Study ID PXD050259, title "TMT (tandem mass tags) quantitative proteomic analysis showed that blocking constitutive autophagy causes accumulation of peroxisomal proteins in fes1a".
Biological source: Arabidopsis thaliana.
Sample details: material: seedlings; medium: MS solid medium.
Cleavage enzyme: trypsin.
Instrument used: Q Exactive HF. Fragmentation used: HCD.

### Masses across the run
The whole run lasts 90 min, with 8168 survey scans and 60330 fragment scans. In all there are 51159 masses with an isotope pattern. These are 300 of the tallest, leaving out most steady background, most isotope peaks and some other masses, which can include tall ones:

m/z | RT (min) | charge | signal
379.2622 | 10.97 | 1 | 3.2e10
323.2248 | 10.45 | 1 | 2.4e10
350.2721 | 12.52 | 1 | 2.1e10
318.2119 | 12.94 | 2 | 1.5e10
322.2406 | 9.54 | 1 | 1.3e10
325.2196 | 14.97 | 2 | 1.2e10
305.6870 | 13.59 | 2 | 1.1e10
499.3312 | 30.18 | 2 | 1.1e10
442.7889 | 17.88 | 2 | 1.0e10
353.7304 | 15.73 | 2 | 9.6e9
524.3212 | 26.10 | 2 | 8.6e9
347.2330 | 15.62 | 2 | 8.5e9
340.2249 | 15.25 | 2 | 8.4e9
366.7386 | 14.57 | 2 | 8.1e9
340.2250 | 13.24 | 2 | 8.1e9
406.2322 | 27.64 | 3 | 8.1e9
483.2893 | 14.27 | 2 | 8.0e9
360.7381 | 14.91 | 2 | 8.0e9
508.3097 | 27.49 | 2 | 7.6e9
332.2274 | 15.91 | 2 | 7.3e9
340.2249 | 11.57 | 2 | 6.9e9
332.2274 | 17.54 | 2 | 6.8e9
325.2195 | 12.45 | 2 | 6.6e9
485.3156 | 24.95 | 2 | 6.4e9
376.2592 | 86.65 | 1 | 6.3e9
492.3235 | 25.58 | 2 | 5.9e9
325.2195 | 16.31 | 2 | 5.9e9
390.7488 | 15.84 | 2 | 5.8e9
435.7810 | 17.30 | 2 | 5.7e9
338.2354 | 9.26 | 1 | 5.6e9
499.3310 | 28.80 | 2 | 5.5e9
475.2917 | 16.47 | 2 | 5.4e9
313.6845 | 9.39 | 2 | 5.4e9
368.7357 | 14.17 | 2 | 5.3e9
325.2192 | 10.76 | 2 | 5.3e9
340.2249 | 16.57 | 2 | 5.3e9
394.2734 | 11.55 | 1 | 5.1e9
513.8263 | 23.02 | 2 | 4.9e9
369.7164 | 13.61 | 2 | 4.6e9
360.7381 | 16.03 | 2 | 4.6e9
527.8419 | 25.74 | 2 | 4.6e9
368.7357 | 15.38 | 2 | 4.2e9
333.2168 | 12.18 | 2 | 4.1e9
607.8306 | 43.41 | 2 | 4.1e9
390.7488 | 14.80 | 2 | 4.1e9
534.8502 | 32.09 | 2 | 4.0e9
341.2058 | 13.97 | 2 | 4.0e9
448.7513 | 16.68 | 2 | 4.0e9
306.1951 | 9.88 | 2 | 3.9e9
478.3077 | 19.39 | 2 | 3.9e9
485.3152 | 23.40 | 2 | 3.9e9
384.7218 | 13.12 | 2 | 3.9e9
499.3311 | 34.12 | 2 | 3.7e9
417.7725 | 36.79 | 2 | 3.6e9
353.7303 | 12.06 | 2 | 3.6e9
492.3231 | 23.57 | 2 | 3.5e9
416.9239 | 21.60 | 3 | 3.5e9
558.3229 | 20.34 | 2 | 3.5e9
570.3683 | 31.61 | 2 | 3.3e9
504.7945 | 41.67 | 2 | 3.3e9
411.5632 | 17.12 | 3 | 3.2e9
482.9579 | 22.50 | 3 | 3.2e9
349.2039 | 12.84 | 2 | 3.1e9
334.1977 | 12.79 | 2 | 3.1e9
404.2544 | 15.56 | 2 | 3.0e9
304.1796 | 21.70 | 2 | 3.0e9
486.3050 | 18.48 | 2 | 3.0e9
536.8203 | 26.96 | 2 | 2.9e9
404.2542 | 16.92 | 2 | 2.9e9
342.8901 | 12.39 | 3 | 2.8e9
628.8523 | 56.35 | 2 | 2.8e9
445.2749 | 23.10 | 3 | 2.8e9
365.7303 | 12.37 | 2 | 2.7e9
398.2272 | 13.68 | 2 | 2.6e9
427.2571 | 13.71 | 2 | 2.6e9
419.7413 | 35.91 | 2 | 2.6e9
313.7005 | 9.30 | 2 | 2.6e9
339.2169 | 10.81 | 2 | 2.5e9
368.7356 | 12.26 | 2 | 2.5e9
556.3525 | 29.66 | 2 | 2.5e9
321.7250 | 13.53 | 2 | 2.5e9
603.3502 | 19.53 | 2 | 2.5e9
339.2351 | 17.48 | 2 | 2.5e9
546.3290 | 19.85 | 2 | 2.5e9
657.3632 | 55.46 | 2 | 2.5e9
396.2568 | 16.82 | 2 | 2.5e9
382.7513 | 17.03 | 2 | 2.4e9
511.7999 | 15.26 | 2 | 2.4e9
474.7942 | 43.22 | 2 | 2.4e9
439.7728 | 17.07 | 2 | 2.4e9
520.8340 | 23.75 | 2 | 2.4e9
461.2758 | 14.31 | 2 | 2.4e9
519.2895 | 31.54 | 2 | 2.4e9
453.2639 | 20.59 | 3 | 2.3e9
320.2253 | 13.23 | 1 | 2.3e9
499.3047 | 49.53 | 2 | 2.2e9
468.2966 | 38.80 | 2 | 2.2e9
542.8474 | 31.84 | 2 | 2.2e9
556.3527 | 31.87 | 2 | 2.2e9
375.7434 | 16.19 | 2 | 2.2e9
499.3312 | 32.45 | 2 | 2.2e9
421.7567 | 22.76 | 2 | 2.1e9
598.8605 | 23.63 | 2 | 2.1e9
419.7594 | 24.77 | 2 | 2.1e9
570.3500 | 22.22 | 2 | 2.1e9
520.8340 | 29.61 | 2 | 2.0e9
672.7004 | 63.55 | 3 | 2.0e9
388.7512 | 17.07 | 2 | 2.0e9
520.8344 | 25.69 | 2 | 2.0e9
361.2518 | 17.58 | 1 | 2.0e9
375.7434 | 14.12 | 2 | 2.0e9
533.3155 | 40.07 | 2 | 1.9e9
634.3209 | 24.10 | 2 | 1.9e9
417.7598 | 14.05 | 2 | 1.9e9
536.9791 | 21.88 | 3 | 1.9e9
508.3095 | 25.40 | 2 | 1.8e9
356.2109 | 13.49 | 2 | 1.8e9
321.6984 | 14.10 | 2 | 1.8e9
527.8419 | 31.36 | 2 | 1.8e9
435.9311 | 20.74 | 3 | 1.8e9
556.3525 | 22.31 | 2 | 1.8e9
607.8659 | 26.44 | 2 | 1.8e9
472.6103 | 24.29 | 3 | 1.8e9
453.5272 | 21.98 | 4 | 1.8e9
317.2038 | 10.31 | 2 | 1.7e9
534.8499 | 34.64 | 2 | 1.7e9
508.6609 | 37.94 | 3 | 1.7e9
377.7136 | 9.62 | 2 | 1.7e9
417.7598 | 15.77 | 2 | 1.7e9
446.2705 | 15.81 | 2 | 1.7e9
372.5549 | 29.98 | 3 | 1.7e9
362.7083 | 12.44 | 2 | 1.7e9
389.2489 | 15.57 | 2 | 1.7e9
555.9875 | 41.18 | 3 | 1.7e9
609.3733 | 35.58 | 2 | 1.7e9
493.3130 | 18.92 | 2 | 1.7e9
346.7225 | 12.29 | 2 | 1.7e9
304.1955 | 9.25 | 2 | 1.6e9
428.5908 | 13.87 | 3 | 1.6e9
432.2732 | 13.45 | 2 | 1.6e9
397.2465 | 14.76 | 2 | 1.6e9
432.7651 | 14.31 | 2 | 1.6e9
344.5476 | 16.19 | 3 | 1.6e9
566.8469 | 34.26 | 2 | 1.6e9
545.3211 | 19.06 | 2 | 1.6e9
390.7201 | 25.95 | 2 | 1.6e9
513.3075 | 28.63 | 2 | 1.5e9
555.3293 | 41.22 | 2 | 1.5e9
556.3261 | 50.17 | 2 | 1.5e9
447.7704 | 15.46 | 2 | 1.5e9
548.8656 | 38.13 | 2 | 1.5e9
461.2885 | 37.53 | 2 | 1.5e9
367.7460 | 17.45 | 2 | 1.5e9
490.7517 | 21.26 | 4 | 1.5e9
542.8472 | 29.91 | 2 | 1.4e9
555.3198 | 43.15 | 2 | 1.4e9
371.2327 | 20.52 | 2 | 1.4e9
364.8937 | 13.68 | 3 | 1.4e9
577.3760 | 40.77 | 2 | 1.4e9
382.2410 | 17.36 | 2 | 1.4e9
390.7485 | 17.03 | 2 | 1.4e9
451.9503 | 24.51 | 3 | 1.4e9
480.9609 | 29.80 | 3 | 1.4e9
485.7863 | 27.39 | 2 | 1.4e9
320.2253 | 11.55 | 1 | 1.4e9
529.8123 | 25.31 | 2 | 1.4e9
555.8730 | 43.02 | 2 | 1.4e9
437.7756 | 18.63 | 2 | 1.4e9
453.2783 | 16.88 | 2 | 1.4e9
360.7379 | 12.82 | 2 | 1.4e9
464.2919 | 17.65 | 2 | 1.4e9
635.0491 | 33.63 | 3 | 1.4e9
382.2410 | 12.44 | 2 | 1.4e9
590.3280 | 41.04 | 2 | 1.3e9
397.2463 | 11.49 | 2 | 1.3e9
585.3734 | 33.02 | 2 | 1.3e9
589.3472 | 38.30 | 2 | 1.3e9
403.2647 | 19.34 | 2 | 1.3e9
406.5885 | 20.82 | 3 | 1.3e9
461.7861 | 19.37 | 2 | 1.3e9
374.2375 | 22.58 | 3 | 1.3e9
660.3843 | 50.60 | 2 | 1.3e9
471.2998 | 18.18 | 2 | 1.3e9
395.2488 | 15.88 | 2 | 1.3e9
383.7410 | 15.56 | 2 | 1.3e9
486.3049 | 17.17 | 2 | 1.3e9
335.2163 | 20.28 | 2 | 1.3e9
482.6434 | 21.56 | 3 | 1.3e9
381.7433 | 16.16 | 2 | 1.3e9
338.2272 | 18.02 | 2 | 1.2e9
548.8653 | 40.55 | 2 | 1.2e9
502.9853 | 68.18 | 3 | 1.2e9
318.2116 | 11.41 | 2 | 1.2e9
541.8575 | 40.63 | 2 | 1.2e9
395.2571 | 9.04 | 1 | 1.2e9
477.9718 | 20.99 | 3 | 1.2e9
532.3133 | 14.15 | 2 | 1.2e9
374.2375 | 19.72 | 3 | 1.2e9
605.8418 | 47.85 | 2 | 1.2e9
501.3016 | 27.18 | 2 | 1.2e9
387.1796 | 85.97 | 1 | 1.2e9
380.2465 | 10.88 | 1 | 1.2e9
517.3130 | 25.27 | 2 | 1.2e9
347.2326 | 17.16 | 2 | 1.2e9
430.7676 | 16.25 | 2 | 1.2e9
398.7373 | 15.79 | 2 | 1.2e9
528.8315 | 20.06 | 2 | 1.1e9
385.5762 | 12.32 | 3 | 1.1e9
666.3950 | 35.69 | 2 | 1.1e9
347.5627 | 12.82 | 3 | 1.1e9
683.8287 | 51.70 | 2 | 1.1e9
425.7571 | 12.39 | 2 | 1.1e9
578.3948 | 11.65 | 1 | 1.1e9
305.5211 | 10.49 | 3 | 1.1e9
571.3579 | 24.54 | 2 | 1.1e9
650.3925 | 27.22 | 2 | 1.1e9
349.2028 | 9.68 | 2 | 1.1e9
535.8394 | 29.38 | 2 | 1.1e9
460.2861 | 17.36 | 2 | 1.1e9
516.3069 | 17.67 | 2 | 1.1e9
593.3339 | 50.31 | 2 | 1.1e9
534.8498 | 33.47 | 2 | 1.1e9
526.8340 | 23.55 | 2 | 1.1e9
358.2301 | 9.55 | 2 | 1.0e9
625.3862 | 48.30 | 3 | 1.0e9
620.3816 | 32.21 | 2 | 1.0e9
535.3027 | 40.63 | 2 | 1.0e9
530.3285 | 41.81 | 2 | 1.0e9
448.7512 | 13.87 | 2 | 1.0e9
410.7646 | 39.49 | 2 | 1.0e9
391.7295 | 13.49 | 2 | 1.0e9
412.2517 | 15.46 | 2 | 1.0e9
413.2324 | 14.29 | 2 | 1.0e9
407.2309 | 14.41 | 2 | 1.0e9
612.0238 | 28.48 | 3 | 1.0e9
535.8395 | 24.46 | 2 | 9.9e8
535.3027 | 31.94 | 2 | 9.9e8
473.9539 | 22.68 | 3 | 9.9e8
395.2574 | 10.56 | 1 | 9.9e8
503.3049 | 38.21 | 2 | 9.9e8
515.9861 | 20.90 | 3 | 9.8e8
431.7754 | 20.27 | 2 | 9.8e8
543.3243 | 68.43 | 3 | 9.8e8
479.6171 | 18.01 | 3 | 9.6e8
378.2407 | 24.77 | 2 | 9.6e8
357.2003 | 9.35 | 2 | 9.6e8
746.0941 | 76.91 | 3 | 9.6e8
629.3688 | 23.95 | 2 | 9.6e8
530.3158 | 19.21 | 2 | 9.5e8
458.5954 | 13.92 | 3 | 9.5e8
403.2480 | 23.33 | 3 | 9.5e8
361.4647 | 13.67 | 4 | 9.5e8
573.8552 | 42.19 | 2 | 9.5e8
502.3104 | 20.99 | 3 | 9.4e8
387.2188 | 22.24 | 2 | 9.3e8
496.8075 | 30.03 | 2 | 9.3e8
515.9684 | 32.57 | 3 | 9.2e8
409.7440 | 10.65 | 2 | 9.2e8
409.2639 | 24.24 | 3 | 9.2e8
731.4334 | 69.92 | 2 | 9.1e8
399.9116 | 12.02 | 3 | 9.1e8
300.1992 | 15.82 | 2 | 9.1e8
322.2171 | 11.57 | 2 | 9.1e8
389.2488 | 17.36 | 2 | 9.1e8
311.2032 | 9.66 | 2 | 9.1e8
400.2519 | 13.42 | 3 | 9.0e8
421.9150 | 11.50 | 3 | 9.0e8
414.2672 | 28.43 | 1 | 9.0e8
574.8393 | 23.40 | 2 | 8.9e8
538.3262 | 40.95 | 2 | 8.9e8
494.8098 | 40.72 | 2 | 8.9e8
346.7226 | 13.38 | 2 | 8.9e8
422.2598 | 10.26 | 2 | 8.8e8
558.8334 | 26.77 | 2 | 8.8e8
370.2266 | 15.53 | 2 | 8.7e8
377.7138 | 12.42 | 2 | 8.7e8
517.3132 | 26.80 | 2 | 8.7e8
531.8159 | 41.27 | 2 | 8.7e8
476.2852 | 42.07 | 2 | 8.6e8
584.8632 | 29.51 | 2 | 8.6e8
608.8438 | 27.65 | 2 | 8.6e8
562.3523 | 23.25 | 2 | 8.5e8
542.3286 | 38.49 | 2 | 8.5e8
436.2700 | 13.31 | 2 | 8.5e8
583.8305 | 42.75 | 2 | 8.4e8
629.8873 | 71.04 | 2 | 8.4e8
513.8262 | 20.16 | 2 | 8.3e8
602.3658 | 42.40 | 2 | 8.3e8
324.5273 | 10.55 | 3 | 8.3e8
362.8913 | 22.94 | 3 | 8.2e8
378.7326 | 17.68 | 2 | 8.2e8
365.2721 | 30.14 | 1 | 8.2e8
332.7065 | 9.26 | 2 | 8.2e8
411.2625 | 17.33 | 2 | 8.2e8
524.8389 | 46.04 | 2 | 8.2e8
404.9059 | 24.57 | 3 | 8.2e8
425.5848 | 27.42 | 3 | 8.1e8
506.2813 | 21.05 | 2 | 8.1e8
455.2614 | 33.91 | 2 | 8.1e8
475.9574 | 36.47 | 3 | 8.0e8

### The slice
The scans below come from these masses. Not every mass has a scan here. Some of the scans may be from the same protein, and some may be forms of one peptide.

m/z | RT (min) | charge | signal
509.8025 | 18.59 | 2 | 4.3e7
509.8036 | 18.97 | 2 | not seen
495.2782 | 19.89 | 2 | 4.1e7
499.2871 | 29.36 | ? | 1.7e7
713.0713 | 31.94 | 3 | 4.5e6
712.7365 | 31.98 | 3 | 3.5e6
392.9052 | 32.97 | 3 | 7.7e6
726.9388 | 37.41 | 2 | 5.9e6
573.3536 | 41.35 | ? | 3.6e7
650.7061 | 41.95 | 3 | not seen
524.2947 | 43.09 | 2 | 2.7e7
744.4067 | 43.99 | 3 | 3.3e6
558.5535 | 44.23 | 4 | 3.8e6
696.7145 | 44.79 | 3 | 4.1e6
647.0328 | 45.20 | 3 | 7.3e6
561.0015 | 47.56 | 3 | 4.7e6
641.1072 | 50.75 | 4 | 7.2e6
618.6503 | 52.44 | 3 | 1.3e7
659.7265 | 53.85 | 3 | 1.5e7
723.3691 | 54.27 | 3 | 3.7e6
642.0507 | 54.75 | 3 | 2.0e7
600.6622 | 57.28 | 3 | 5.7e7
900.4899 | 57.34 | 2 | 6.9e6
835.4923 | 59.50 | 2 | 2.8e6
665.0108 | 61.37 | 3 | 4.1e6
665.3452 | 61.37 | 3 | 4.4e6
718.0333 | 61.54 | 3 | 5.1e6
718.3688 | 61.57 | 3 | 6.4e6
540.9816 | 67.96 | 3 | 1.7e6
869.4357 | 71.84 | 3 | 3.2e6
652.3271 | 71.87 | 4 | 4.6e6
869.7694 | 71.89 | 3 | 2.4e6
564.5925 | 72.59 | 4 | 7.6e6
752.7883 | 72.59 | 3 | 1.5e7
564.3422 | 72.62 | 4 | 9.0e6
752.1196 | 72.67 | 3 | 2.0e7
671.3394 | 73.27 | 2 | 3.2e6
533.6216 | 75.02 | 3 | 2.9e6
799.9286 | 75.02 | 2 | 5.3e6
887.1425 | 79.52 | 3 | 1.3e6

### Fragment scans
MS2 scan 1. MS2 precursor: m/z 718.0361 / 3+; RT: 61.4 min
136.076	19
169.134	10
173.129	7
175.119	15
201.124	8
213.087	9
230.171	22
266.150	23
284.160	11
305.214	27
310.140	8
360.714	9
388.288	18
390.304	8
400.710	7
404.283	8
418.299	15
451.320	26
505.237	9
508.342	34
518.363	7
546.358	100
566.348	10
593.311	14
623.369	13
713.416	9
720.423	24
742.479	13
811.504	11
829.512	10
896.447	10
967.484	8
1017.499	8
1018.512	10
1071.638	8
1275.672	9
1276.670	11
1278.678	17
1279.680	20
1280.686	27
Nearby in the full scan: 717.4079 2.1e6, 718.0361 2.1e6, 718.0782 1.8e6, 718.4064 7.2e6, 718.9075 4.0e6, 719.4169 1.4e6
Shortlist:
- [TMTpro]-MNTSTGAPPDYFDK[TMTpro]	highly likely, 90%
Matched peaks: 305.214 is tag ion, 451.320 is y1, 136.076 is immonium Y, 593.311 is y7 2+, 566.348 is y2, 896.447 is b6, 713.416 is y3, 967.484 is b7

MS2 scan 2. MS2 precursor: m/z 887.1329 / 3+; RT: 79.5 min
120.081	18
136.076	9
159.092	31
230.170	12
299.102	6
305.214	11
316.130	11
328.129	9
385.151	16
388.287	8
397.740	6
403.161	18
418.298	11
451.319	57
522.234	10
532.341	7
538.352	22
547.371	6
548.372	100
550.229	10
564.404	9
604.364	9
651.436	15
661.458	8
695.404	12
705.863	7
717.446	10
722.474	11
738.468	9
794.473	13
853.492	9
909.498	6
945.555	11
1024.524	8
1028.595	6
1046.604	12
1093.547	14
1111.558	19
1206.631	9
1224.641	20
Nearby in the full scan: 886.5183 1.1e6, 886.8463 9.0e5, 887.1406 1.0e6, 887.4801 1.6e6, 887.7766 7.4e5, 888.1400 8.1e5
Shortlist:
- [TMTpro]-LNYVDDSIWEADC[Carbamidomethyl]LIPK[TMTpro]	almost certain, 99%
Matched peaks: 548.372 is y2, 451.319 is y1, 159.092 is immonium W, 1224.641 is b8, 1111.558 is b7, 1093.547 is b7-H2O, 794.473 is b4, 695.404 is b3, 418.298 is b1, 305.214 is tag ion, 316.130 is WE internal, 1206.631 is b8-H2O, 136.076 is immonium Y, 1024.524 is b6, 661.458 is y3, 532.341 is b2, 909.498 is b5

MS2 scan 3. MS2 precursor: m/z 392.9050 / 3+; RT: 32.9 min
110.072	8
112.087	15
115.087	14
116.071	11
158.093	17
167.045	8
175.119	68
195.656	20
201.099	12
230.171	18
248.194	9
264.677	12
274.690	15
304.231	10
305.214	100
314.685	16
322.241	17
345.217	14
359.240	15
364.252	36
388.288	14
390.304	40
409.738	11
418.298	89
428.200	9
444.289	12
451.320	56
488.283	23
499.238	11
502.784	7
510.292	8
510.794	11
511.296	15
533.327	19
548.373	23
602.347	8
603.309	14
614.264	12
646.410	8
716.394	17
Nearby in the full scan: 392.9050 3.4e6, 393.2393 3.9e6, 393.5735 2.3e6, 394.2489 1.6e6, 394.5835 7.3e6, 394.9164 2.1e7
Shortlist:
- [TMTpro]-RLDEALR	almost certain, 99%
Matched peaks: 305.214 is tag ion, 175.119 is y1, 488.283 is y4, 716.394 is y6, 158.093 is y1-NH3, 112.087 is immonium R-NH3, 359.240 is y3, 603.309 is y5, 345.217 is b3 2+, 409.738 is b4 2+

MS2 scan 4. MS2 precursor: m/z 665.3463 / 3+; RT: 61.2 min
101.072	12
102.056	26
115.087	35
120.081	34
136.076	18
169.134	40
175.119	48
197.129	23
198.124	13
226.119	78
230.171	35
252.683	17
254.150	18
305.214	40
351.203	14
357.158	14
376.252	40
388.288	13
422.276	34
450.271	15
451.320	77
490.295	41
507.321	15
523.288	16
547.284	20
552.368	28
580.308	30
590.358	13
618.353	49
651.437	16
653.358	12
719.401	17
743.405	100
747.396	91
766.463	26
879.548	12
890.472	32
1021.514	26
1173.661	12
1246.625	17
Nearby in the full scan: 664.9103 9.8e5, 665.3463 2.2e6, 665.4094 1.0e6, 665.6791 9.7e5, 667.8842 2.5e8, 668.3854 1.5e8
Shortlist:
- [TMTpro]-ANQEPQMFPVTVGDR selected as M+1	almost certain, 99%
Matched peaks: 743.405 is y7, 747.396 is b4, 226.119 is PQ internal, 618.353 is b3, 175.119 is y1, 490.295 is b2, 169.134 is PV-CO internal, 305.214 is tag ion, 376.252 is b1, 120.081 is immonium F, 890.472 is y8, 102.056 is immonium E, 1021.514 is y9, 197.129 is PV internal, 547.284 is y5, 1246.625 is y11, 719.401 is a4, 357.158 is PQM internal, 198.124 is PQ-CO internal, 590.358 is a3, 101.072 is immonium Q

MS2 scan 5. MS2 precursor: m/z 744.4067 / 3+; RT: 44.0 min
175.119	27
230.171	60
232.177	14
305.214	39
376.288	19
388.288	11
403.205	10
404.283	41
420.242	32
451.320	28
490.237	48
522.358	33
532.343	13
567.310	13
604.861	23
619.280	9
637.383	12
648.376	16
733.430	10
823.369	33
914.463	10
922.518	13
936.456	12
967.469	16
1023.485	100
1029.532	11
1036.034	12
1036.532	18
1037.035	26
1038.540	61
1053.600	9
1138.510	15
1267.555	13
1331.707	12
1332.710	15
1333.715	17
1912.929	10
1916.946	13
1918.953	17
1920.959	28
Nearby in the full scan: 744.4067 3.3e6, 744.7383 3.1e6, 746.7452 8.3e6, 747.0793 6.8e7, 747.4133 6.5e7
Shortlist:
- [TMTpro]-VQK[TMTpro]EDSIGFESGGNR	highly likely, 90%
Matched peaks: 1023.485 is y10, 490.237 is y5, 404.283 is b1, 305.214 is tag ion, 823.369 is y8, 175.119 is y1, 604.861 is b5 2+, 376.288 is a1, 648.376 is b6 2+, 1138.510 is y11, 1267.555 is y12, 532.343 is b2, 936.456 is y9, 733.430 is b8 2+, 914.463 is y14 2+, 403.205 is y4, 619.280 is y6

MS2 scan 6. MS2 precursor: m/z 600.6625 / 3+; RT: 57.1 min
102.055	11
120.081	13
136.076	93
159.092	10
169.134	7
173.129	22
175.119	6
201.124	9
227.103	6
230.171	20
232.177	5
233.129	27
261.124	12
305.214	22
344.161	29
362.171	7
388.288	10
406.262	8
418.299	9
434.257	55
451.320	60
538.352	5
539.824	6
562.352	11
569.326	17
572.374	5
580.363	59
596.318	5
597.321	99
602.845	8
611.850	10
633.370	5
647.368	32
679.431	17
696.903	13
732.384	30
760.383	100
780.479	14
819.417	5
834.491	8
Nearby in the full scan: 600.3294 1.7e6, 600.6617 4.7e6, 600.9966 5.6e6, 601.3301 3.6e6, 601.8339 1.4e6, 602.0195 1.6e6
Shortlist:
- [TMTpro]-EYYPYTVEK[TMTpro]	almost certain, 99%
Matched peaks: 760.383 is b3, 597.321 is b2, 136.076 is immonium Y, 451.320 is y1, 580.363 is y2, 434.257 is b1, 732.384 is a3, 344.161 is PYT-H2O internal, 233.129 is YP-CO internal, 173.129 is TV-CO internal, 305.214 is tag ion, 679.431 is y3, 569.326 is a2, 780.479 is y4, 261.124 is YP internal, 562.352 is y2-H2O, 102.055 is immonium E, 201.124 is TV internal, 406.262 is a1, 362.171 is PYT internal

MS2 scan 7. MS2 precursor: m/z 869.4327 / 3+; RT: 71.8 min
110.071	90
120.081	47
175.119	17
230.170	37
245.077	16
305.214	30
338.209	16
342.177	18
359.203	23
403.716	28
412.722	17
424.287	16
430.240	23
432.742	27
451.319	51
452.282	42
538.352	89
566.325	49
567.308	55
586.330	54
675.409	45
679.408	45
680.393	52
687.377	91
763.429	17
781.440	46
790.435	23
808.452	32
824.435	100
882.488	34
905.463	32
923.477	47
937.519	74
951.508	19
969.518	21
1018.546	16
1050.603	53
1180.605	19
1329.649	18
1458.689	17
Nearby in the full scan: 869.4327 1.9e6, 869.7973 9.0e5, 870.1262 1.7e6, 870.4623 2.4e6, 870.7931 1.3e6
Shortlist:
- [TMTpro]-FNIEDTSSFQDLDDHSK[TMTpro]	almost certain, 99%
Matched peaks: 110.071 is immonium H, 538.352 is y2, 451.319 is y1, 566.325 is b2, 923.477 is b5, 120.081 is immonium F, 679.408 is b3, 675.409 is y3, 452.282 is b1, 808.452 is b4, 905.463 is y5, 305.214 is tag ion, 790.435 is y4, 424.287 is a1, 245.077 is ED internal, 338.209 is y3 2+, 1018.546 is y6
Probably mixed in: [TMTpro]-FDLTTSTSGDEVILHTGVAPSR/3 at m/z 869.79, with 175.119 is y1, 359.203 is y3, 430.240 is y4, 567.308 is b2, 586.330 is y6, 680.393 is b3, 687.377 is y7, 781.440 is b4, 824.435 is y8, 882.488 is b5, 937.519 is y9, 969.518 is b6, 1050.603 is y10, 1329.649 is b10, 1458.689 is b11

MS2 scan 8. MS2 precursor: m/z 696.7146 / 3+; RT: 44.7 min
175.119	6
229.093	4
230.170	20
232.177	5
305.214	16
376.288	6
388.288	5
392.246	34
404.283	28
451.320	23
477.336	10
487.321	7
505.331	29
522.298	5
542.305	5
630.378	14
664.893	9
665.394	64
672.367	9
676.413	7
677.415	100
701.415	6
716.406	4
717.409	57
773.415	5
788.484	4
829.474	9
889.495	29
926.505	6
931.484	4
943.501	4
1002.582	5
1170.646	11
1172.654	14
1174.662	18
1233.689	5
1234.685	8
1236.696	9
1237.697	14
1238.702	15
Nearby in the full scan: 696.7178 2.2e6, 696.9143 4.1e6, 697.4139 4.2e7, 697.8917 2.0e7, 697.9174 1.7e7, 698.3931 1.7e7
Shortlist:
- [TMTpro]-VPEAQITNSATPTTTPR	highly likely, 90%
Matched peaks: 404.283 is b1, 305.214 is tag ion, 630.378 is b3, 672.367 is y6, 829.474 is b5, 701.415 is b4, 376.288 is a1, 175.119 is y1, 773.415 is y7, 931.484 is y9
Probably mixed in: [TMTpro]-SLPDPEK[TMTpro]/2 at m/z 697.41, with 451.320 is y1, 505.331 is b2, 677.415 is y3, 717.409 is b4, 889.495 is y5, 943.501 is b6, 1002.582 is y6

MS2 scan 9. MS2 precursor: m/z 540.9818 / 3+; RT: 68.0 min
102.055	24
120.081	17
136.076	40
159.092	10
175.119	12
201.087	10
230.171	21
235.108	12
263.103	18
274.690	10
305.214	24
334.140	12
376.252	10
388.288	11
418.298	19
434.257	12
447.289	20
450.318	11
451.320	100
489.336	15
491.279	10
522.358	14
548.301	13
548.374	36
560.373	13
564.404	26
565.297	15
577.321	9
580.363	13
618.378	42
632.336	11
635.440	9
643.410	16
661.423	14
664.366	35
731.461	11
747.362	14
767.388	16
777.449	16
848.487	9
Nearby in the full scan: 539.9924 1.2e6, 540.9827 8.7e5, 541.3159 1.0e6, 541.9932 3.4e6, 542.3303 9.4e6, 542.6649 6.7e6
Shortlist:
- [TMTpro]-AAITVIDAAEVSR selected as M+1	highly likely, 90%
Matched peaks: 102.055 is immonium E, 305.214 is tag ion, 447.289 is b2, 643.410 is b4-H2O, 747.362 is y7, 661.423 is b4, 560.373 is b3, 175.119 is y1, 632.336 is y6, 376.252 is b1

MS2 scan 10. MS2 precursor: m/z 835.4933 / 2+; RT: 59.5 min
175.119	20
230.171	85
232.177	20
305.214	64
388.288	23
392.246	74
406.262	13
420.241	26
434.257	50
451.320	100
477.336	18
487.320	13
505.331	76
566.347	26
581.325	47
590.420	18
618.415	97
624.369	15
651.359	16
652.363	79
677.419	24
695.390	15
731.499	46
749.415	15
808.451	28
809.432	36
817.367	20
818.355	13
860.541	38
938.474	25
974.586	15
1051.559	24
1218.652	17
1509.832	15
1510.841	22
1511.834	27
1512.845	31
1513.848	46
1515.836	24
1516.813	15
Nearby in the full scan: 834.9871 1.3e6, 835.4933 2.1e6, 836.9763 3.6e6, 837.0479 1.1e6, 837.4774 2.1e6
Shortlist:
- [TMTpro]-SLLLENEDK[TMTpro] selected as M+1	almost certain, 99%
Matched peaks: 451.320 is y1, 618.415 is b3, 505.331 is b2, 392.246 is b1, 305.214 is tag ion, 731.499 is b4, 860.541 is b5, 809.432 is y4, 566.347 is y2, 938.474 is y5, 1051.559 is y6, 477.336 is a2, 590.420 is a3, 1218.652 is b8, 974.586 is b6, 695.390 is y3, 487.320 is b2-H2O

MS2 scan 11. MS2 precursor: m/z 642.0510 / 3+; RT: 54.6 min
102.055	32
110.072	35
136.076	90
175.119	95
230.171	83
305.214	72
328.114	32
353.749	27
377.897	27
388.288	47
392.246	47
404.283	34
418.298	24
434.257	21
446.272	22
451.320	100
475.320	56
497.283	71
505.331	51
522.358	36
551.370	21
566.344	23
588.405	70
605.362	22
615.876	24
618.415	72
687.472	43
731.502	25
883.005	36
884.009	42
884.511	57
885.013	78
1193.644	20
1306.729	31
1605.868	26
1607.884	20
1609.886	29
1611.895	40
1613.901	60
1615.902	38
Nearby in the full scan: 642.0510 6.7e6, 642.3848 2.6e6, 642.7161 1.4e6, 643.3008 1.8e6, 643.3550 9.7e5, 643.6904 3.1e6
Shortlist:
- [TMTpro]-SLLLENEDK[TMTpro]VR	almost certain, 99%
Matched peaks: 175.119 is y1, 618.415 is b3, 305.214 is tag ion, 505.331 is b2, 392.246 is b1, 102.055 is immonium E, 1306.729 is y8, 353.749 is y3 2+, 731.502 is b4, 1193.644 is y7

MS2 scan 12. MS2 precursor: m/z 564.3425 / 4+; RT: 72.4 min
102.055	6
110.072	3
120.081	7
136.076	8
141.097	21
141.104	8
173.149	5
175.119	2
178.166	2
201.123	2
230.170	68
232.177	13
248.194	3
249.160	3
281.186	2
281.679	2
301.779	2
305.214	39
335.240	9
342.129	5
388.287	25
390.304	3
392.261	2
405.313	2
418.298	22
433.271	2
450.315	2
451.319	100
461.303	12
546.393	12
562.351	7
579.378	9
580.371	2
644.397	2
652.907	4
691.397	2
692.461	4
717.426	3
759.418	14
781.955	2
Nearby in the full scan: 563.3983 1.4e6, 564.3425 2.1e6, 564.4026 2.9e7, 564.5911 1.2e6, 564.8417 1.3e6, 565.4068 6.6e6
Shortlist:
- [TMTpro]-LPEDIK[TMTpro]EEIQK[TMTpro]	almost certain, 99%
Matched peaks: 451.319 is y1, 305.214 is tag ion, 418.298 is b1, 759.418 is b4, 579.378 is y2, 562.351 is y2-NH3, 102.055 is immonium E, 342.129 is PED internal, 652.907 is b6 2+, 692.461 is y3, 390.304 is a1, 717.426 is b7 2+, 644.397 is b3, 781.955 is b8 2+, 281.679 is y2-NH3 2+, 691.397 is K[TMTpro]EE internal

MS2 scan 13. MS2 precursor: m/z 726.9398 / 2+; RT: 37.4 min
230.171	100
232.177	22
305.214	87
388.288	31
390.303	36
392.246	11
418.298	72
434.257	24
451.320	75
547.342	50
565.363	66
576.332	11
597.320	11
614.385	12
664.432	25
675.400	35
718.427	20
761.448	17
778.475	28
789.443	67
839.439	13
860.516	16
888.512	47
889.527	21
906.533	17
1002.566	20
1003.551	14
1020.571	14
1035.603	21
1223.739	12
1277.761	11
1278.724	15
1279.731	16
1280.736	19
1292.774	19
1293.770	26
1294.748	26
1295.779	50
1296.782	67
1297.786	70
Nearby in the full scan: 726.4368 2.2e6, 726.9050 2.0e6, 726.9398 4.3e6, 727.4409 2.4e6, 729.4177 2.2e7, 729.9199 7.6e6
Shortlist:
- [TMTpro]-LEQNVNK[TMTpro]	almost certain, 99%
Matched peaks: 305.214 is tag ion, 451.320 is y1, 418.298 is b1, 789.443 is b4, 565.363 is y2, 547.342 is b2, 888.512 is b5, 390.303 is a1, 675.400 is b3, 778.475 is y4, 664.432 is y3, 718.427 is p-NH3 2+, 761.448 is y4-NH3, 906.533 is y5, 860.516 is a5

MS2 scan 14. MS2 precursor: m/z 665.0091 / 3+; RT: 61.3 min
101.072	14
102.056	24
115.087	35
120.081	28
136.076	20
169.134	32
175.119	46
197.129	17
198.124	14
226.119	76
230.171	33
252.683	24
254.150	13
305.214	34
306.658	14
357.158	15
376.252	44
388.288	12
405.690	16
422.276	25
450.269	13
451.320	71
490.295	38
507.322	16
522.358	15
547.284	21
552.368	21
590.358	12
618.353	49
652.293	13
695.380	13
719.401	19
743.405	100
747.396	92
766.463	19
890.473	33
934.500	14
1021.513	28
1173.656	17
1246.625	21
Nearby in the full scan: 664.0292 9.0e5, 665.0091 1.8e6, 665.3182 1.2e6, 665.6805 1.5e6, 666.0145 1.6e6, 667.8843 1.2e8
Shortlist:
- [TMTpro]-ANQEPQMFPVTVGDR	almost certain, 99%
Matched peaks: 743.405 is y7, 747.396 is b4, 226.119 is PQ internal, 618.353 is b3, 175.119 is y1, 376.252 is b1, 490.295 is b2, 305.214 is tag ion, 890.473 is y8, 169.134 is PV-CO internal, 1021.513 is y9, 120.081 is immonium F, 102.056 is immonium E, 1246.625 is y11, 547.284 is y5, 719.401 is a4, 197.129 is PV internal, 357.158 is PQM internal, 198.124 is PQ-CO internal, 101.072 is immonium Q, 590.358 is a3

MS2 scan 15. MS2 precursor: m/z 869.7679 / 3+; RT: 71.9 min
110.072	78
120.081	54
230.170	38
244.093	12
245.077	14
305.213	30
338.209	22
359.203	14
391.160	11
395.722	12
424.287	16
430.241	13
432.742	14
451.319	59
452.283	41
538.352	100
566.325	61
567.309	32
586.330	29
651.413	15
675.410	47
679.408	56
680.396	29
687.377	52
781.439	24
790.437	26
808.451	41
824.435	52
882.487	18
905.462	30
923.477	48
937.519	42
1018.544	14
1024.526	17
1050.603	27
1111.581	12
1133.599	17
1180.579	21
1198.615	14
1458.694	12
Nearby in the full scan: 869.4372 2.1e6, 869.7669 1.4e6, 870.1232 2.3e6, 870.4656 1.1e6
Shortlist:
- [TMTpro]-FNIEDTSSFQDLDDHSK[TMTpro] selected as M+1	almost certain, 98%
Matched peaks: 538.352 is y2, 110.072 is immonium H, 566.325 is b2, 451.319 is y1, 679.408 is b3, 120.081 is immonium F, 923.477 is b5, 675.410 is y3, 452.283 is b1, 808.451 is b4, 905.462 is y5, 305.213 is tag ion, 790.437 is y4, 338.209 is y3 2+, 1180.579 is b8-H2O, 1024.526 is b6, 424.287 is a1, 651.413 is a3, 245.077 is ED internal, 1018.544 is y6, 395.722 is y4 2+, 244.093 is QD internal, 391.160 is FQD internal

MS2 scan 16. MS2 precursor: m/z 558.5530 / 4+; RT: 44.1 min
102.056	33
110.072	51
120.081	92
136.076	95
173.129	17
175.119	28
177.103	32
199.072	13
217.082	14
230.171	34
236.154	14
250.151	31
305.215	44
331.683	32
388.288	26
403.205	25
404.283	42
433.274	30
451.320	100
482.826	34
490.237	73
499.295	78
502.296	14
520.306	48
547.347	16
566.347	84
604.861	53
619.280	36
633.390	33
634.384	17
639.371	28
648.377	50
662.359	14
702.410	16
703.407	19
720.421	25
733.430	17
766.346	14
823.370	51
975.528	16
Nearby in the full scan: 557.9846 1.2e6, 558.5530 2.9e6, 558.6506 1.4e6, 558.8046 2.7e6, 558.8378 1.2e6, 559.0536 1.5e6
Same neutral mass as scan 5, in a different charge state and at about the same time. Shared peaks include scan 5's b5 2+, b6 2+, b8 2+, y1, y4, y5, y6 and y8.
Shortlist:
- [TMTpro]-VQK[TMTpro]EDSIGFESGGNR	almost certain, 99%
Matched peaks: 120.081 is immonium F, 490.237 is y5, 604.861 is b5 2+, 823.370 is y8, 648.377 is b6 2+, 305.215 is tag ion, 404.283 is b1, 619.280 is y6, 482.826 is b3 2+, 102.056 is immonium E, 175.119 is y1, 639.371 is b6-H2O 2+, 403.205 is y4, 733.430 is b8 2+, 547.347 is b4 2+, 766.346 is y7

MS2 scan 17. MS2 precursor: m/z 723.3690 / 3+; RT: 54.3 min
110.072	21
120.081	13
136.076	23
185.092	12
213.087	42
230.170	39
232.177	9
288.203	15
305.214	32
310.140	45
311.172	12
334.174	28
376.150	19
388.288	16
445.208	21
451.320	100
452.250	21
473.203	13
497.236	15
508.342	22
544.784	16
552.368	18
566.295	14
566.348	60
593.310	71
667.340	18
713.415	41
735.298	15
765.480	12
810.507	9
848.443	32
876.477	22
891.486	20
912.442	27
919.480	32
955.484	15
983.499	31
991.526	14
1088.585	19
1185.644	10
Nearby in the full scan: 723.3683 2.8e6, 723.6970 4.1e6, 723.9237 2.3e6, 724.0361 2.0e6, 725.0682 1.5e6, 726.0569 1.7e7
Relative to scan 1, the neutral mass is about 16.00 Da heavier. Shared peaks include scan 1's y1, y2, y3 and y7 2+. Moved by the same mass: that scan's b6 to 912.442.
Shortlist:
- [TMTpro]-M[Oxidation]NTSTGAPPDYFDK[TMTpro]	almost certain, 99%
Matched peaks: 451.320 is y1, 593.310 is y7 2+, 566.348 is y2, 310.140 is PPD internal, 213.087 is PD internal, 713.415 is y3, 919.480 is b7-CH4SO, 305.214 is tag ion, 848.443 is b6-CH4SO, 912.442 is b6, 136.076 is immonium Y, 876.477 is y4, 452.250 is b1, 376.150 is PDY internal, 667.340 is b3, 544.784 is y6 2+, 735.298 is PPDYFD internal, 566.295 is b2, 473.203 is PPDY internal, 120.081 is immonium F, 185.092 is PD-CO internal

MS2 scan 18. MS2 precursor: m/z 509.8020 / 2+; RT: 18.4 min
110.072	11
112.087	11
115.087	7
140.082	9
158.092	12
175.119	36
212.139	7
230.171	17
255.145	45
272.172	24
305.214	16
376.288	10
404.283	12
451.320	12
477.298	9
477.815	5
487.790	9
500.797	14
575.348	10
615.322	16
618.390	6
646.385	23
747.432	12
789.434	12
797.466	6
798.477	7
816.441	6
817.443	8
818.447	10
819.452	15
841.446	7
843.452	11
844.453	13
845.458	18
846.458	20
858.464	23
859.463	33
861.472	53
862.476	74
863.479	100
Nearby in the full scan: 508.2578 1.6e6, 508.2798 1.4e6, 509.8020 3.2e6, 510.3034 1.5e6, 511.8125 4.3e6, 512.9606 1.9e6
Shortlist:
- [TMTpro]-VGGGATPR	almost certain, 99%
Matched peaks: 255.145 is y2-NH3, 175.119 is y1, 272.172 is y2, 646.385 is b5, 305.214 is tag ion, 615.322 is y7, 500.797 is p-H2O 2+, 747.432 is b6, 404.283 is b1, 158.092 is y1-NH3, 112.087 is immonium R-NH3, 575.348 is b4, 376.288 is a1, 618.390 is a5

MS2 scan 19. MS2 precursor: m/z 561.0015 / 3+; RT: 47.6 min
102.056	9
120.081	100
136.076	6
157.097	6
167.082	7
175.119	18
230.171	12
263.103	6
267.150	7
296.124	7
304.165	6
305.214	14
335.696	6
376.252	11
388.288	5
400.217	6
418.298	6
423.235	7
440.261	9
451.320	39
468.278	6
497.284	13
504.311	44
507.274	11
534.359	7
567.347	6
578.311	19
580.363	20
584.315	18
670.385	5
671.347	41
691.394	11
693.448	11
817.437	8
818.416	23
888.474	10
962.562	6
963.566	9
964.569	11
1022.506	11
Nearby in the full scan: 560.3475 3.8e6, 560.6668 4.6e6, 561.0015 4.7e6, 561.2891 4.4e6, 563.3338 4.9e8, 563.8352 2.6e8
Shortlist:
- [TMTpro]-AQPSEAVLEK[TMTpro] selected as M+1	almost certain, 99%
Matched peaks: 504.311 is b2, 451.320 is y1, 580.363 is y2, 305.214 is tag ion, 376.252 is b1, 693.448 is y3, 888.474 is b6, 102.056 is immonium E, 817.437 is b5, 670.385 is b4-H2O

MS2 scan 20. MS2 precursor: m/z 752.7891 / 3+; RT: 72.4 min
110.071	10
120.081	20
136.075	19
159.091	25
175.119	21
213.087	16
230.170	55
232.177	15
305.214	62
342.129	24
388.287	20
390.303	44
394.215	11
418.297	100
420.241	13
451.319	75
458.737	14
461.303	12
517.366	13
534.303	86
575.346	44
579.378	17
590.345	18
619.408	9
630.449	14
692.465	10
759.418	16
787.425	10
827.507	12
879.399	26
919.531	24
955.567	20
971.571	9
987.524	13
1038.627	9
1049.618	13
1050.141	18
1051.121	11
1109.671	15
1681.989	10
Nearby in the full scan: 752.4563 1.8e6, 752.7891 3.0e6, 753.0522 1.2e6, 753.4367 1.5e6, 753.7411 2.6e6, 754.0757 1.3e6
Shortlist:
- [TMTpro]-LPEDIK[TMTpro]EEIQK[TMTpro] selected as M+2	almost certain, 99%
Matched peaks: 418.297 is b1, 451.319 is y1, 305.214 is tag ion, 390.303 is a1, 342.129 is PED internal, 579.378 is y2, 759.418 is b4, 692.465 is y3

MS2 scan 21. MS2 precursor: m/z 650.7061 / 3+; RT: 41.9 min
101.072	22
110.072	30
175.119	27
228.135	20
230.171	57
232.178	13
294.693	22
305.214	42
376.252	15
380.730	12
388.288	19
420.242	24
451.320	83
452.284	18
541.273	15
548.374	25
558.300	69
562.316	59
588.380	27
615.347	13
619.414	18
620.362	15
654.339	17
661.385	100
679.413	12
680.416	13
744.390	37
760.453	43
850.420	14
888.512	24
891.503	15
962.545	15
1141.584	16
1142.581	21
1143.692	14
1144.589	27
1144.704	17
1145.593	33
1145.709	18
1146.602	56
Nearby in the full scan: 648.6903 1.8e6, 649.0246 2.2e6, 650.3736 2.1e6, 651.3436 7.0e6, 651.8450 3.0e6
Shortlist:
- [TMTpro]-DAAVVQVASSEHK[TMTpro] selected as M+1	almost certain, 99%
Matched peaks: 661.385 is b4, 451.320 is y1, 562.316 is b3, 760.453 is b5, 305.214 is tag ion, 110.072 is immonium H, 588.380 is y2, 888.512 is b6, 420.242 is b1, 101.072 is immonium Q, 294.693 is y2 2+

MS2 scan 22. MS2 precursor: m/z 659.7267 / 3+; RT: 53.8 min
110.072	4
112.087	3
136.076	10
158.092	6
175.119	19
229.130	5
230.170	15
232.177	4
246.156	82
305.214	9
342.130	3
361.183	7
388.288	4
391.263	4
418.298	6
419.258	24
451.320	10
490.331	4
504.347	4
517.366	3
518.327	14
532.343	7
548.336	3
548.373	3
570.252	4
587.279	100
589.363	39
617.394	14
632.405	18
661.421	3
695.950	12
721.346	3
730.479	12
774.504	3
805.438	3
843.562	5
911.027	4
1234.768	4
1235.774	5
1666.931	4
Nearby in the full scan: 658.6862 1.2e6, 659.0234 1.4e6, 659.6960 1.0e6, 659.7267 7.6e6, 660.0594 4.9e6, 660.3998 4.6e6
Shortlist:
- [TMTpro]-NVVLIK[TMTpro]DPEDAR	almost certain, 99%
Matched peaks: 587.279 is y5, 246.156 is y2, 419.258 is b1, 175.119 is y1, 518.327 is b2, 617.394 is b3, 695.950 is b7 2+, 730.479 is b4, 305.214 is tag ion, 361.183 is y3, 158.092 is y1-NH3, 229.130 is y2-NH3, 843.562 is b5, 490.331 is a2, 570.252 is y5-NH3, 391.263 is a1, 661.421 is IK[TMTpro]D internal, 774.504 is LIK[TMTpro]D internal, 548.336 is K[TMTpro]D internal, 342.130 is DPE internal, 112.087 is immonium R-NH3

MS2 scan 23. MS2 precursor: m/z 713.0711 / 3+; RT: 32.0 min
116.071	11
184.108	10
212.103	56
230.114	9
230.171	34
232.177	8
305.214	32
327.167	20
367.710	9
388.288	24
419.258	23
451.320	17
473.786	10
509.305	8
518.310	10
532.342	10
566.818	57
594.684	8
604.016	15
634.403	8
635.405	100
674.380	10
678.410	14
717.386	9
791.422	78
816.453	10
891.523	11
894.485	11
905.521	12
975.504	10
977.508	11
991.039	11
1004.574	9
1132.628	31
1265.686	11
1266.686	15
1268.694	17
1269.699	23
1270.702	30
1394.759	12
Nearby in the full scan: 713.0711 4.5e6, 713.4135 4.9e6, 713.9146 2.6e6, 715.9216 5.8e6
Shortlist:
- [TMTpro]-SRGEVIAN[Deamidated]GSTK[TMTpro]PNP selected as M+1	highly likely, 90%
Matched peaks: 566.818 is b8 2+, 212.103 is y2-H2O, 305.214 is tag ion, 1132.628 is b8, 327.167 is y3, 678.410 is GSTK[TMTpro] internal, 905.521 is b12 2+, 116.071 is y1, 473.786 is b6 2+, 816.453 is b5-NH3, 367.710 is b4 2+, 717.386 is b4-NH3, 1004.574 is y7, 230.114 is y2, 509.305 is b7 2+

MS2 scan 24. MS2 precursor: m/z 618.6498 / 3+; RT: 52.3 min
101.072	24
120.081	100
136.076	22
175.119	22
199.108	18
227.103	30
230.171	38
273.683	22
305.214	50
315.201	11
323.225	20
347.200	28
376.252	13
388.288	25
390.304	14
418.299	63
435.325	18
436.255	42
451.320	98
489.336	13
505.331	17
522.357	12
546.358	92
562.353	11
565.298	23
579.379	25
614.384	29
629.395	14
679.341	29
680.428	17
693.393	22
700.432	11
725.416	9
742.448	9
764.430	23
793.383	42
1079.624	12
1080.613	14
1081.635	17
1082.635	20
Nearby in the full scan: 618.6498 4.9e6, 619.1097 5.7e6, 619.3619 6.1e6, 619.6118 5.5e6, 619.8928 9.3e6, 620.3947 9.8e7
Shortlist:
- [TMTpro]-MENNFGDQYK[TMTpro]	almost certain, 99%
Matched peaks: 120.081 is immonium F, 451.320 is y1, 305.214 is tag ion, 436.255 is b1, 793.383 is b4, 679.341 is b3, 614.384 is y2, 101.072 is immonium Q, 565.298 is b2, 136.076 is immonium Y, 742.448 is y3, 725.416 is y3-NH3

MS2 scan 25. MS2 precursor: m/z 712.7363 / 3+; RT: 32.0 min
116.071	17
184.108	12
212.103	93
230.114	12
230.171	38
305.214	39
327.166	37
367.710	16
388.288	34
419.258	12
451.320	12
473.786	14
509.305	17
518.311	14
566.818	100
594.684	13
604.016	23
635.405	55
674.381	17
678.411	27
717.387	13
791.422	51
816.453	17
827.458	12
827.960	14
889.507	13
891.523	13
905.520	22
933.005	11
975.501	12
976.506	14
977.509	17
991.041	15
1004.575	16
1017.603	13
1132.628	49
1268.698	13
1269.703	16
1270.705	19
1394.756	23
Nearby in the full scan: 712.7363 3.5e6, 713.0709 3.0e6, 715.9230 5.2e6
Shortlist:
- [TMTpro]-SRGEVIAN[Deamidated]GSTK[TMTpro]PNP	almost certain, 99%
Matched peaks: 566.818 is b8 2+, 212.103 is y2-H2O, 1132.628 is b8, 305.214 is tag ion, 327.166 is y3, 678.411 is GSTK[TMTpro] internal, 905.520 is b12 2+, 816.453 is b5-NH3, 116.071 is y1, 509.305 is b7 2+, 1004.575 is y7, 367.710 is b4 2+, 473.786 is b6 2+, 717.387 is b4-NH3, 1017.603 is b7, 230.114 is y2

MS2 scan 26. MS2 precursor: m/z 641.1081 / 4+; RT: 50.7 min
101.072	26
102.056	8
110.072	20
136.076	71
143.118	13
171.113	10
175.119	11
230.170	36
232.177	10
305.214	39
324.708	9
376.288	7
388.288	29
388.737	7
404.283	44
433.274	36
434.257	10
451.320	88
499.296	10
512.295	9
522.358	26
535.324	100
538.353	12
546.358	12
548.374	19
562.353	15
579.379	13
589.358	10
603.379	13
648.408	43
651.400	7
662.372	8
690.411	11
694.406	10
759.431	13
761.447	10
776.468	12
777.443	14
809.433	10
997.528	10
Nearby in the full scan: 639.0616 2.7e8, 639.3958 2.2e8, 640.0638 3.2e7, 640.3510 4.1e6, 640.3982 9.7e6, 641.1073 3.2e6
Shortlist:
- [TMTpro]-VMIQAADDSK[TMTpro]ENEAK[TMTpro]	almost certain, 99%
Matched peaks: 535.324 is b2, 451.320 is y1, 404.283 is b1, 648.408 is b3, 305.214 is tag ion, 101.072 is immonium Q, 522.358 is y2, 776.468 is b4, 102.056 is immonium E, 376.288 is a1, 651.400 is y3

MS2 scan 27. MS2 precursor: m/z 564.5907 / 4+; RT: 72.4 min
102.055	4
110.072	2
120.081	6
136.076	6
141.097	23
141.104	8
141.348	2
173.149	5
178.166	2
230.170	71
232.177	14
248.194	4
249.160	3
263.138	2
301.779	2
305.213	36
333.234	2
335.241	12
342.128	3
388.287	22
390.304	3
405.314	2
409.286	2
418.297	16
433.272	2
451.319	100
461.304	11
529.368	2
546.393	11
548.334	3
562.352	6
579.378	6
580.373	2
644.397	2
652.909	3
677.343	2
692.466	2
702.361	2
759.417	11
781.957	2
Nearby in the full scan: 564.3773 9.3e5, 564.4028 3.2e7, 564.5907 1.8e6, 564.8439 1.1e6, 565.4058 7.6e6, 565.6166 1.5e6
Shortlist:
- [TMTpro]-LPEDIK[TMTpro]EEIQK[TMTpro] selected as M+1	almost certain, 99%
Matched peaks: 451.319 is y1, 305.213 is tag ion, 418.297 is b1, 759.417 is b4, 562.352 is y2-NH3, 579.378 is y2, 102.055 is immonium E, 342.128 is PED internal, 390.304 is a1, 652.909 is b6 2+, 644.397 is b3, 781.957 is b8 2+, 692.466 is y3

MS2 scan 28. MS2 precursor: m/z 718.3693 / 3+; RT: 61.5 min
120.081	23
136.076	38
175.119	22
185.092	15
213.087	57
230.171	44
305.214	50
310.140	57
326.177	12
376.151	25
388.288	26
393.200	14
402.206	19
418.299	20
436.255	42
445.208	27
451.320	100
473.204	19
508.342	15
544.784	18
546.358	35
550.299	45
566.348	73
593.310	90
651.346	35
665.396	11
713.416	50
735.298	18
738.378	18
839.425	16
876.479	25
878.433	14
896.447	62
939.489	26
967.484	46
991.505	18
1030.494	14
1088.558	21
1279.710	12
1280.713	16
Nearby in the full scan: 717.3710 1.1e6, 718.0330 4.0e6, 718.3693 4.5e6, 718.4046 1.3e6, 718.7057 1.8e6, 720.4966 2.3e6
Shortlist:
- [TMTpro]-MNTSTGAPPDYFDK[TMTpro] selected as M+1	almost certain, 99%
Matched peaks: 451.320 is y1, 593.310 is y7 2+, 566.348 is y2, 896.447 is b6, 310.140 is PPD internal, 213.087 is PD internal, 713.416 is y3, 305.214 is tag ion, 967.484 is b7, 550.299 is b2, 436.255 is b1, 136.076 is immonium Y, 651.346 is b3, 939.489 is a7, 376.151 is PDY internal, 876.479 is y4, 120.081 is immonium F, 1088.558 is y6, 473.204 is PPDY internal, 738.378 is b4, 735.298 is PPDYFD internal, 991.505 is y5, 544.784 is y6 2+, 839.425 is b5, 185.092 is PD-CO internal, 878.433 is b6-H2O

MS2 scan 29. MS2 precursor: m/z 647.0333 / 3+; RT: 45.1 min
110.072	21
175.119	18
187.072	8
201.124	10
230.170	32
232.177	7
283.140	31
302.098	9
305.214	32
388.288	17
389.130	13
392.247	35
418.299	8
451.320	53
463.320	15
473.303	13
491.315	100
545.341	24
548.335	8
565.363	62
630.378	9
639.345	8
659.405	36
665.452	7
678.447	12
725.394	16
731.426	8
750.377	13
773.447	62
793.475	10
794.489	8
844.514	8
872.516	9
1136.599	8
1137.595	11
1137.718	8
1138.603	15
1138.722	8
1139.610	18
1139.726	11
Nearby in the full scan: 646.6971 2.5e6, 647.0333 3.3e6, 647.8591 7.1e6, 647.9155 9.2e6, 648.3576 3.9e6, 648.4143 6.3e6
Shortlist:
- [TMTpro]-SVPANVSGEDINK[TMTpro] selected as M+1	almost certain, 99%
Matched peaks: 491.315 is b2, 565.363 is y2, 773.447 is b5, 451.320 is y1, 659.405 is b4, 392.247 is b1, 305.214 is tag ion, 283.140 is PAN internal, 463.320 is a2, 473.303 is b2-H2O, 389.130 is SGED internal, 678.447 is y3, 793.475 is y4, 302.098 is GED internal, 872.516 is b6, 187.072 is GE internal, 548.335 is y2-NH3

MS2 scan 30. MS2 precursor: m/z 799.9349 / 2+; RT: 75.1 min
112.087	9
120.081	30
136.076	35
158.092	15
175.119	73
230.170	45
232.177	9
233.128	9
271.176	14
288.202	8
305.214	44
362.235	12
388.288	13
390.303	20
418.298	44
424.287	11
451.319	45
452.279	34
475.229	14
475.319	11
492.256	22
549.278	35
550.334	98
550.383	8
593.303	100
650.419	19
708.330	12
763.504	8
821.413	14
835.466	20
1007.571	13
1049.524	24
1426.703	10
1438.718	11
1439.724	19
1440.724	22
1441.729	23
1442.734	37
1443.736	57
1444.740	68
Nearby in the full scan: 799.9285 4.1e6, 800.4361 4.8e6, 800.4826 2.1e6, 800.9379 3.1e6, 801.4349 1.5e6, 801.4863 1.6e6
Shortlist:
- [TMTpro]-GLC[Carbamidomethyl]EGIDYVLR	almost certain, 99%
Matched peaks: 550.334 is y4, 175.119 is y1, 305.214 is tag ion, 136.076 is immonium Y, 1049.524 is b7, 835.466 is y7, 158.092 is y1-NH3, 821.413 is b5, 271.176 is y2-NH3, 362.235 is b1, 475.319 is b2, 112.087 is immonium R-NH3, 288.202 is y2

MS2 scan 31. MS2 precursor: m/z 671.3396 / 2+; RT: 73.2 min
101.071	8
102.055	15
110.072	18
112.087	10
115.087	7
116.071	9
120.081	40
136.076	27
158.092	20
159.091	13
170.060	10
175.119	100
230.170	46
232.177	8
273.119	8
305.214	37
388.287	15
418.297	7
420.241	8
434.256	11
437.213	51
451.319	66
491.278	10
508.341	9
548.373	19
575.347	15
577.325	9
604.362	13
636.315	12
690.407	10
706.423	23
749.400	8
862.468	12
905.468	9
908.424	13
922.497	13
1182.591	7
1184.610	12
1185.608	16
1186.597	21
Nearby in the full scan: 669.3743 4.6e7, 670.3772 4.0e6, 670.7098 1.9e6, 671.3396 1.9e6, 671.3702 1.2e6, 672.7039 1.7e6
Shortlist:
- [TMTpro]-EGIWDFDR	almost certain, 98%
Matched peaks: 175.119 is y1, 437.213 is y3, 120.081 is immonium F, 305.214 is tag ion, 158.092 is y1-NH3, 102.055 is immonium E, 159.091 is immonium W, 604.362 is b3, 908.424 is y7, 434.256 is b1, 112.087 is immonium R-NH3, 491.278 is b2, 905.468 is b5, 273.119 is y2-NH3

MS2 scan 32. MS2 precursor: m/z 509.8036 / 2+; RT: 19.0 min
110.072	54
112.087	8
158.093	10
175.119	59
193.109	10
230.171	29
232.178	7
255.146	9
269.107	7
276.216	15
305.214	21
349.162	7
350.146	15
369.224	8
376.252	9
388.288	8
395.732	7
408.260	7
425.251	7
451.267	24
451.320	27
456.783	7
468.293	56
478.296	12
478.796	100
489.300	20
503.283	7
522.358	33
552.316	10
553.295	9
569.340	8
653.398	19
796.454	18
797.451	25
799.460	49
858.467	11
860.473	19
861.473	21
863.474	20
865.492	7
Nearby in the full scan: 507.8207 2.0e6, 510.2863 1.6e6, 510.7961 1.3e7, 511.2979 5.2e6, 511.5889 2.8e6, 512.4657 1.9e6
Shortlist:
- [TMTpro]-VGGGATPR	about even, 60%
- [TMTpro]-GSISPPR selected as M+1	less likely, 5%
More than one sequence is compatible with the scan.
Matched peaks, assuming the first: 175.119 is y1, 305.214 is tag ion, 158.093 is y1-NH3, 255.146 is y2-NH3, 112.087 is immonium R-NH3

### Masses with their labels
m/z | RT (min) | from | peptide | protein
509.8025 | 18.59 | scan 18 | [TMTpro]-VGGGATPR | FKBP17-2
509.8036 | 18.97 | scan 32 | [TMTpro]-VGGGATPR (uncertain) | FKBP17-2, if the peptide is right
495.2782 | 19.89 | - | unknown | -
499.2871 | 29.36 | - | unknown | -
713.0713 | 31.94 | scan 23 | [TMTpro]-SRGEVIAN[Deamidated]GSTK[TMTpro]PNP selected as M+1 | DPE2
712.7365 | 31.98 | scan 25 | [TMTpro]-SRGEVIAN[Deamidated]GSTK[TMTpro]PNP | DPE2
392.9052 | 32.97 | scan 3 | [TMTpro]-RLDEALR | SAP domain-containing protein (A0A178V0X9)
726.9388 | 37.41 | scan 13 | [TMTpro]-LEQNVNK[TMTpro] | SAP domain-containing protein (A0A178V0X9)
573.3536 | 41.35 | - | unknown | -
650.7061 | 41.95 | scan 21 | [TMTpro]-DAAVVQVASSEHK[TMTpro] selected as M+1 | SAP domain-containing protein (A0A178V0X9)
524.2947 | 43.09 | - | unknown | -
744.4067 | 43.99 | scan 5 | [TMTpro]-VQK[TMTpro]EDSIGFESGGNR | DPE2
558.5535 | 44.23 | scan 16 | [TMTpro]-VQK[TMTpro]EDSIGFESGGNR | DPE2
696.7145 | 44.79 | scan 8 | [TMTpro]-VPEAQITNSATPTTTPR | SAP domain-containing protein (A0A178V0X9)
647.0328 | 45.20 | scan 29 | [TMTpro]-SVPANVSGEDINK[TMTpro] selected as M+1 | DPE2
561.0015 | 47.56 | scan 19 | [TMTpro]-AQPSEAVLEK[TMTpro] selected as M+1 | SAP domain-containing protein (A0A178V0X9)
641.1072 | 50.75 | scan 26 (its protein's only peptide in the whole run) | [TMTpro]-VMIQAADDSK[TMTpro]ENEAK[TMTpro] | PNC2 (rests on one peptide)
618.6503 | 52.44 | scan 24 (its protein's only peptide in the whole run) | [TMTpro]-MENNFGDQYK[TMTpro] | EGY2 (rests on one peptide)
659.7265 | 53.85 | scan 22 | [TMTpro]-NVVLIK[TMTpro]DPEDAR | DPE2
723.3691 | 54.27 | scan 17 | [TMTpro]-M[Oxidation]NTSTGAPPDYFDK[TMTpro] | DPE2
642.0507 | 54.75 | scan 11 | [TMTpro]-SLLLENEDK[TMTpro]VR | DPE2
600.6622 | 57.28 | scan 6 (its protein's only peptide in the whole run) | [TMTpro]-EYYPYTVEK[TMTpro] | OEP163 (rests on one peptide)
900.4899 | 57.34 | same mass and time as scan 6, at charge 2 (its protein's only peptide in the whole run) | [TMTpro]-EYYPYTVEK[TMTpro] | OEP163 (rests on one peptide)
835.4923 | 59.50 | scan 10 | [TMTpro]-SLLLENEDK[TMTpro] selected as M+1 | DPE2
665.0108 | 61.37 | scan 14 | [TMTpro]-ANQEPQMFPVTVGDR | SAP domain-containing protein (A0A178V0X9)
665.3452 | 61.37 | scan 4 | [TMTpro]-ANQEPQMFPVTVGDR selected as M+1 | SAP domain-containing protein (A0A178V0X9)
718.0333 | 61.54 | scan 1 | [TMTpro]-MNTSTGAPPDYFDK[TMTpro] | DPE2
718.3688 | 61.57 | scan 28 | [TMTpro]-MNTSTGAPPDYFDK[TMTpro] selected as M+1 | DPE2
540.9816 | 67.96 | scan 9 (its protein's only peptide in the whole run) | [TMTpro]-AAITVIDAAEVSR selected as M+1 | DCAF1 (rests on one peptide)
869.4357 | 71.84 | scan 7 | [TMTpro]-FNIEDTSSFQDLDDHSK[TMTpro] | DPE2
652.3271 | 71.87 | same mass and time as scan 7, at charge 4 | [TMTpro]-FNIEDTSSFQDLDDHSK[TMTpro] | DPE2
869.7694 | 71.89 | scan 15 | [TMTpro]-FNIEDTSSFQDLDDHSK[TMTpro] selected as M+1 | DPE2
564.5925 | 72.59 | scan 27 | [TMTpro]-LPEDIK[TMTpro]EEIQK[TMTpro] selected as M+1 | DPE2
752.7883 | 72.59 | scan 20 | [TMTpro]-LPEDIK[TMTpro]EEIQK[TMTpro] selected as M+2 | DPE2
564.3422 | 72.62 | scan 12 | [TMTpro]-LPEDIK[TMTpro]EEIQK[TMTpro] | DPE2
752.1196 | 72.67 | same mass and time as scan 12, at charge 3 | [TMTpro]-LPEDIK[TMTpro]EEIQK[TMTpro] | DPE2
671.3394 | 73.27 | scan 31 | [TMTpro]-EGIWDFDR | DPE2
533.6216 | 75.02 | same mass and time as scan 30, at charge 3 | [TMTpro]-GLC[Carbamidomethyl]EGIDYVLR | FKBP17-2
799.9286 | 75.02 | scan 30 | [TMTpro]-GLC[Carbamidomethyl]EGIDYVLR | FKBP17-2
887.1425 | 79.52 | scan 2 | [TMTpro]-LNYVDDSIWEADC[Carbamidomethyl]LIPK[TMTpro] | DPE2

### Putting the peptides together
- Scans 1, 2, 5, 7, 10, 11, 12, 15, 16, 17, 20, 22, 23, 25, 27, 28, 29 and 31: 11 peptides of 4-alpha-glucanotransferase DPE2 (DPE2, Q8RXD9). These scans cover residues 200-216, 228-242, 351-361, 510-523, 600-607, 665-675, 684-695, 701-717 and 928-955 of its 955 residues.
- Scans 3, 4, 8, 13, 14, 19 and 21: 6 peptides of SAP domain-containing protein (AXX17_At4g45060, A0A178V0X9). These scans cover residues 43-49, 69-83, 169-181, 198-207, 254-260 and 407-423 of its 635 residues.
- Scans 18 and 30: 2 peptides of Peptidyl-prolyl cis-trans isomerase FKBP17-2, chloroplastic (FKBP17-2, Q9LDY5). These scans cover residues 132-139 and 186-196 of its 247 residues. Scan 32 may belong here too.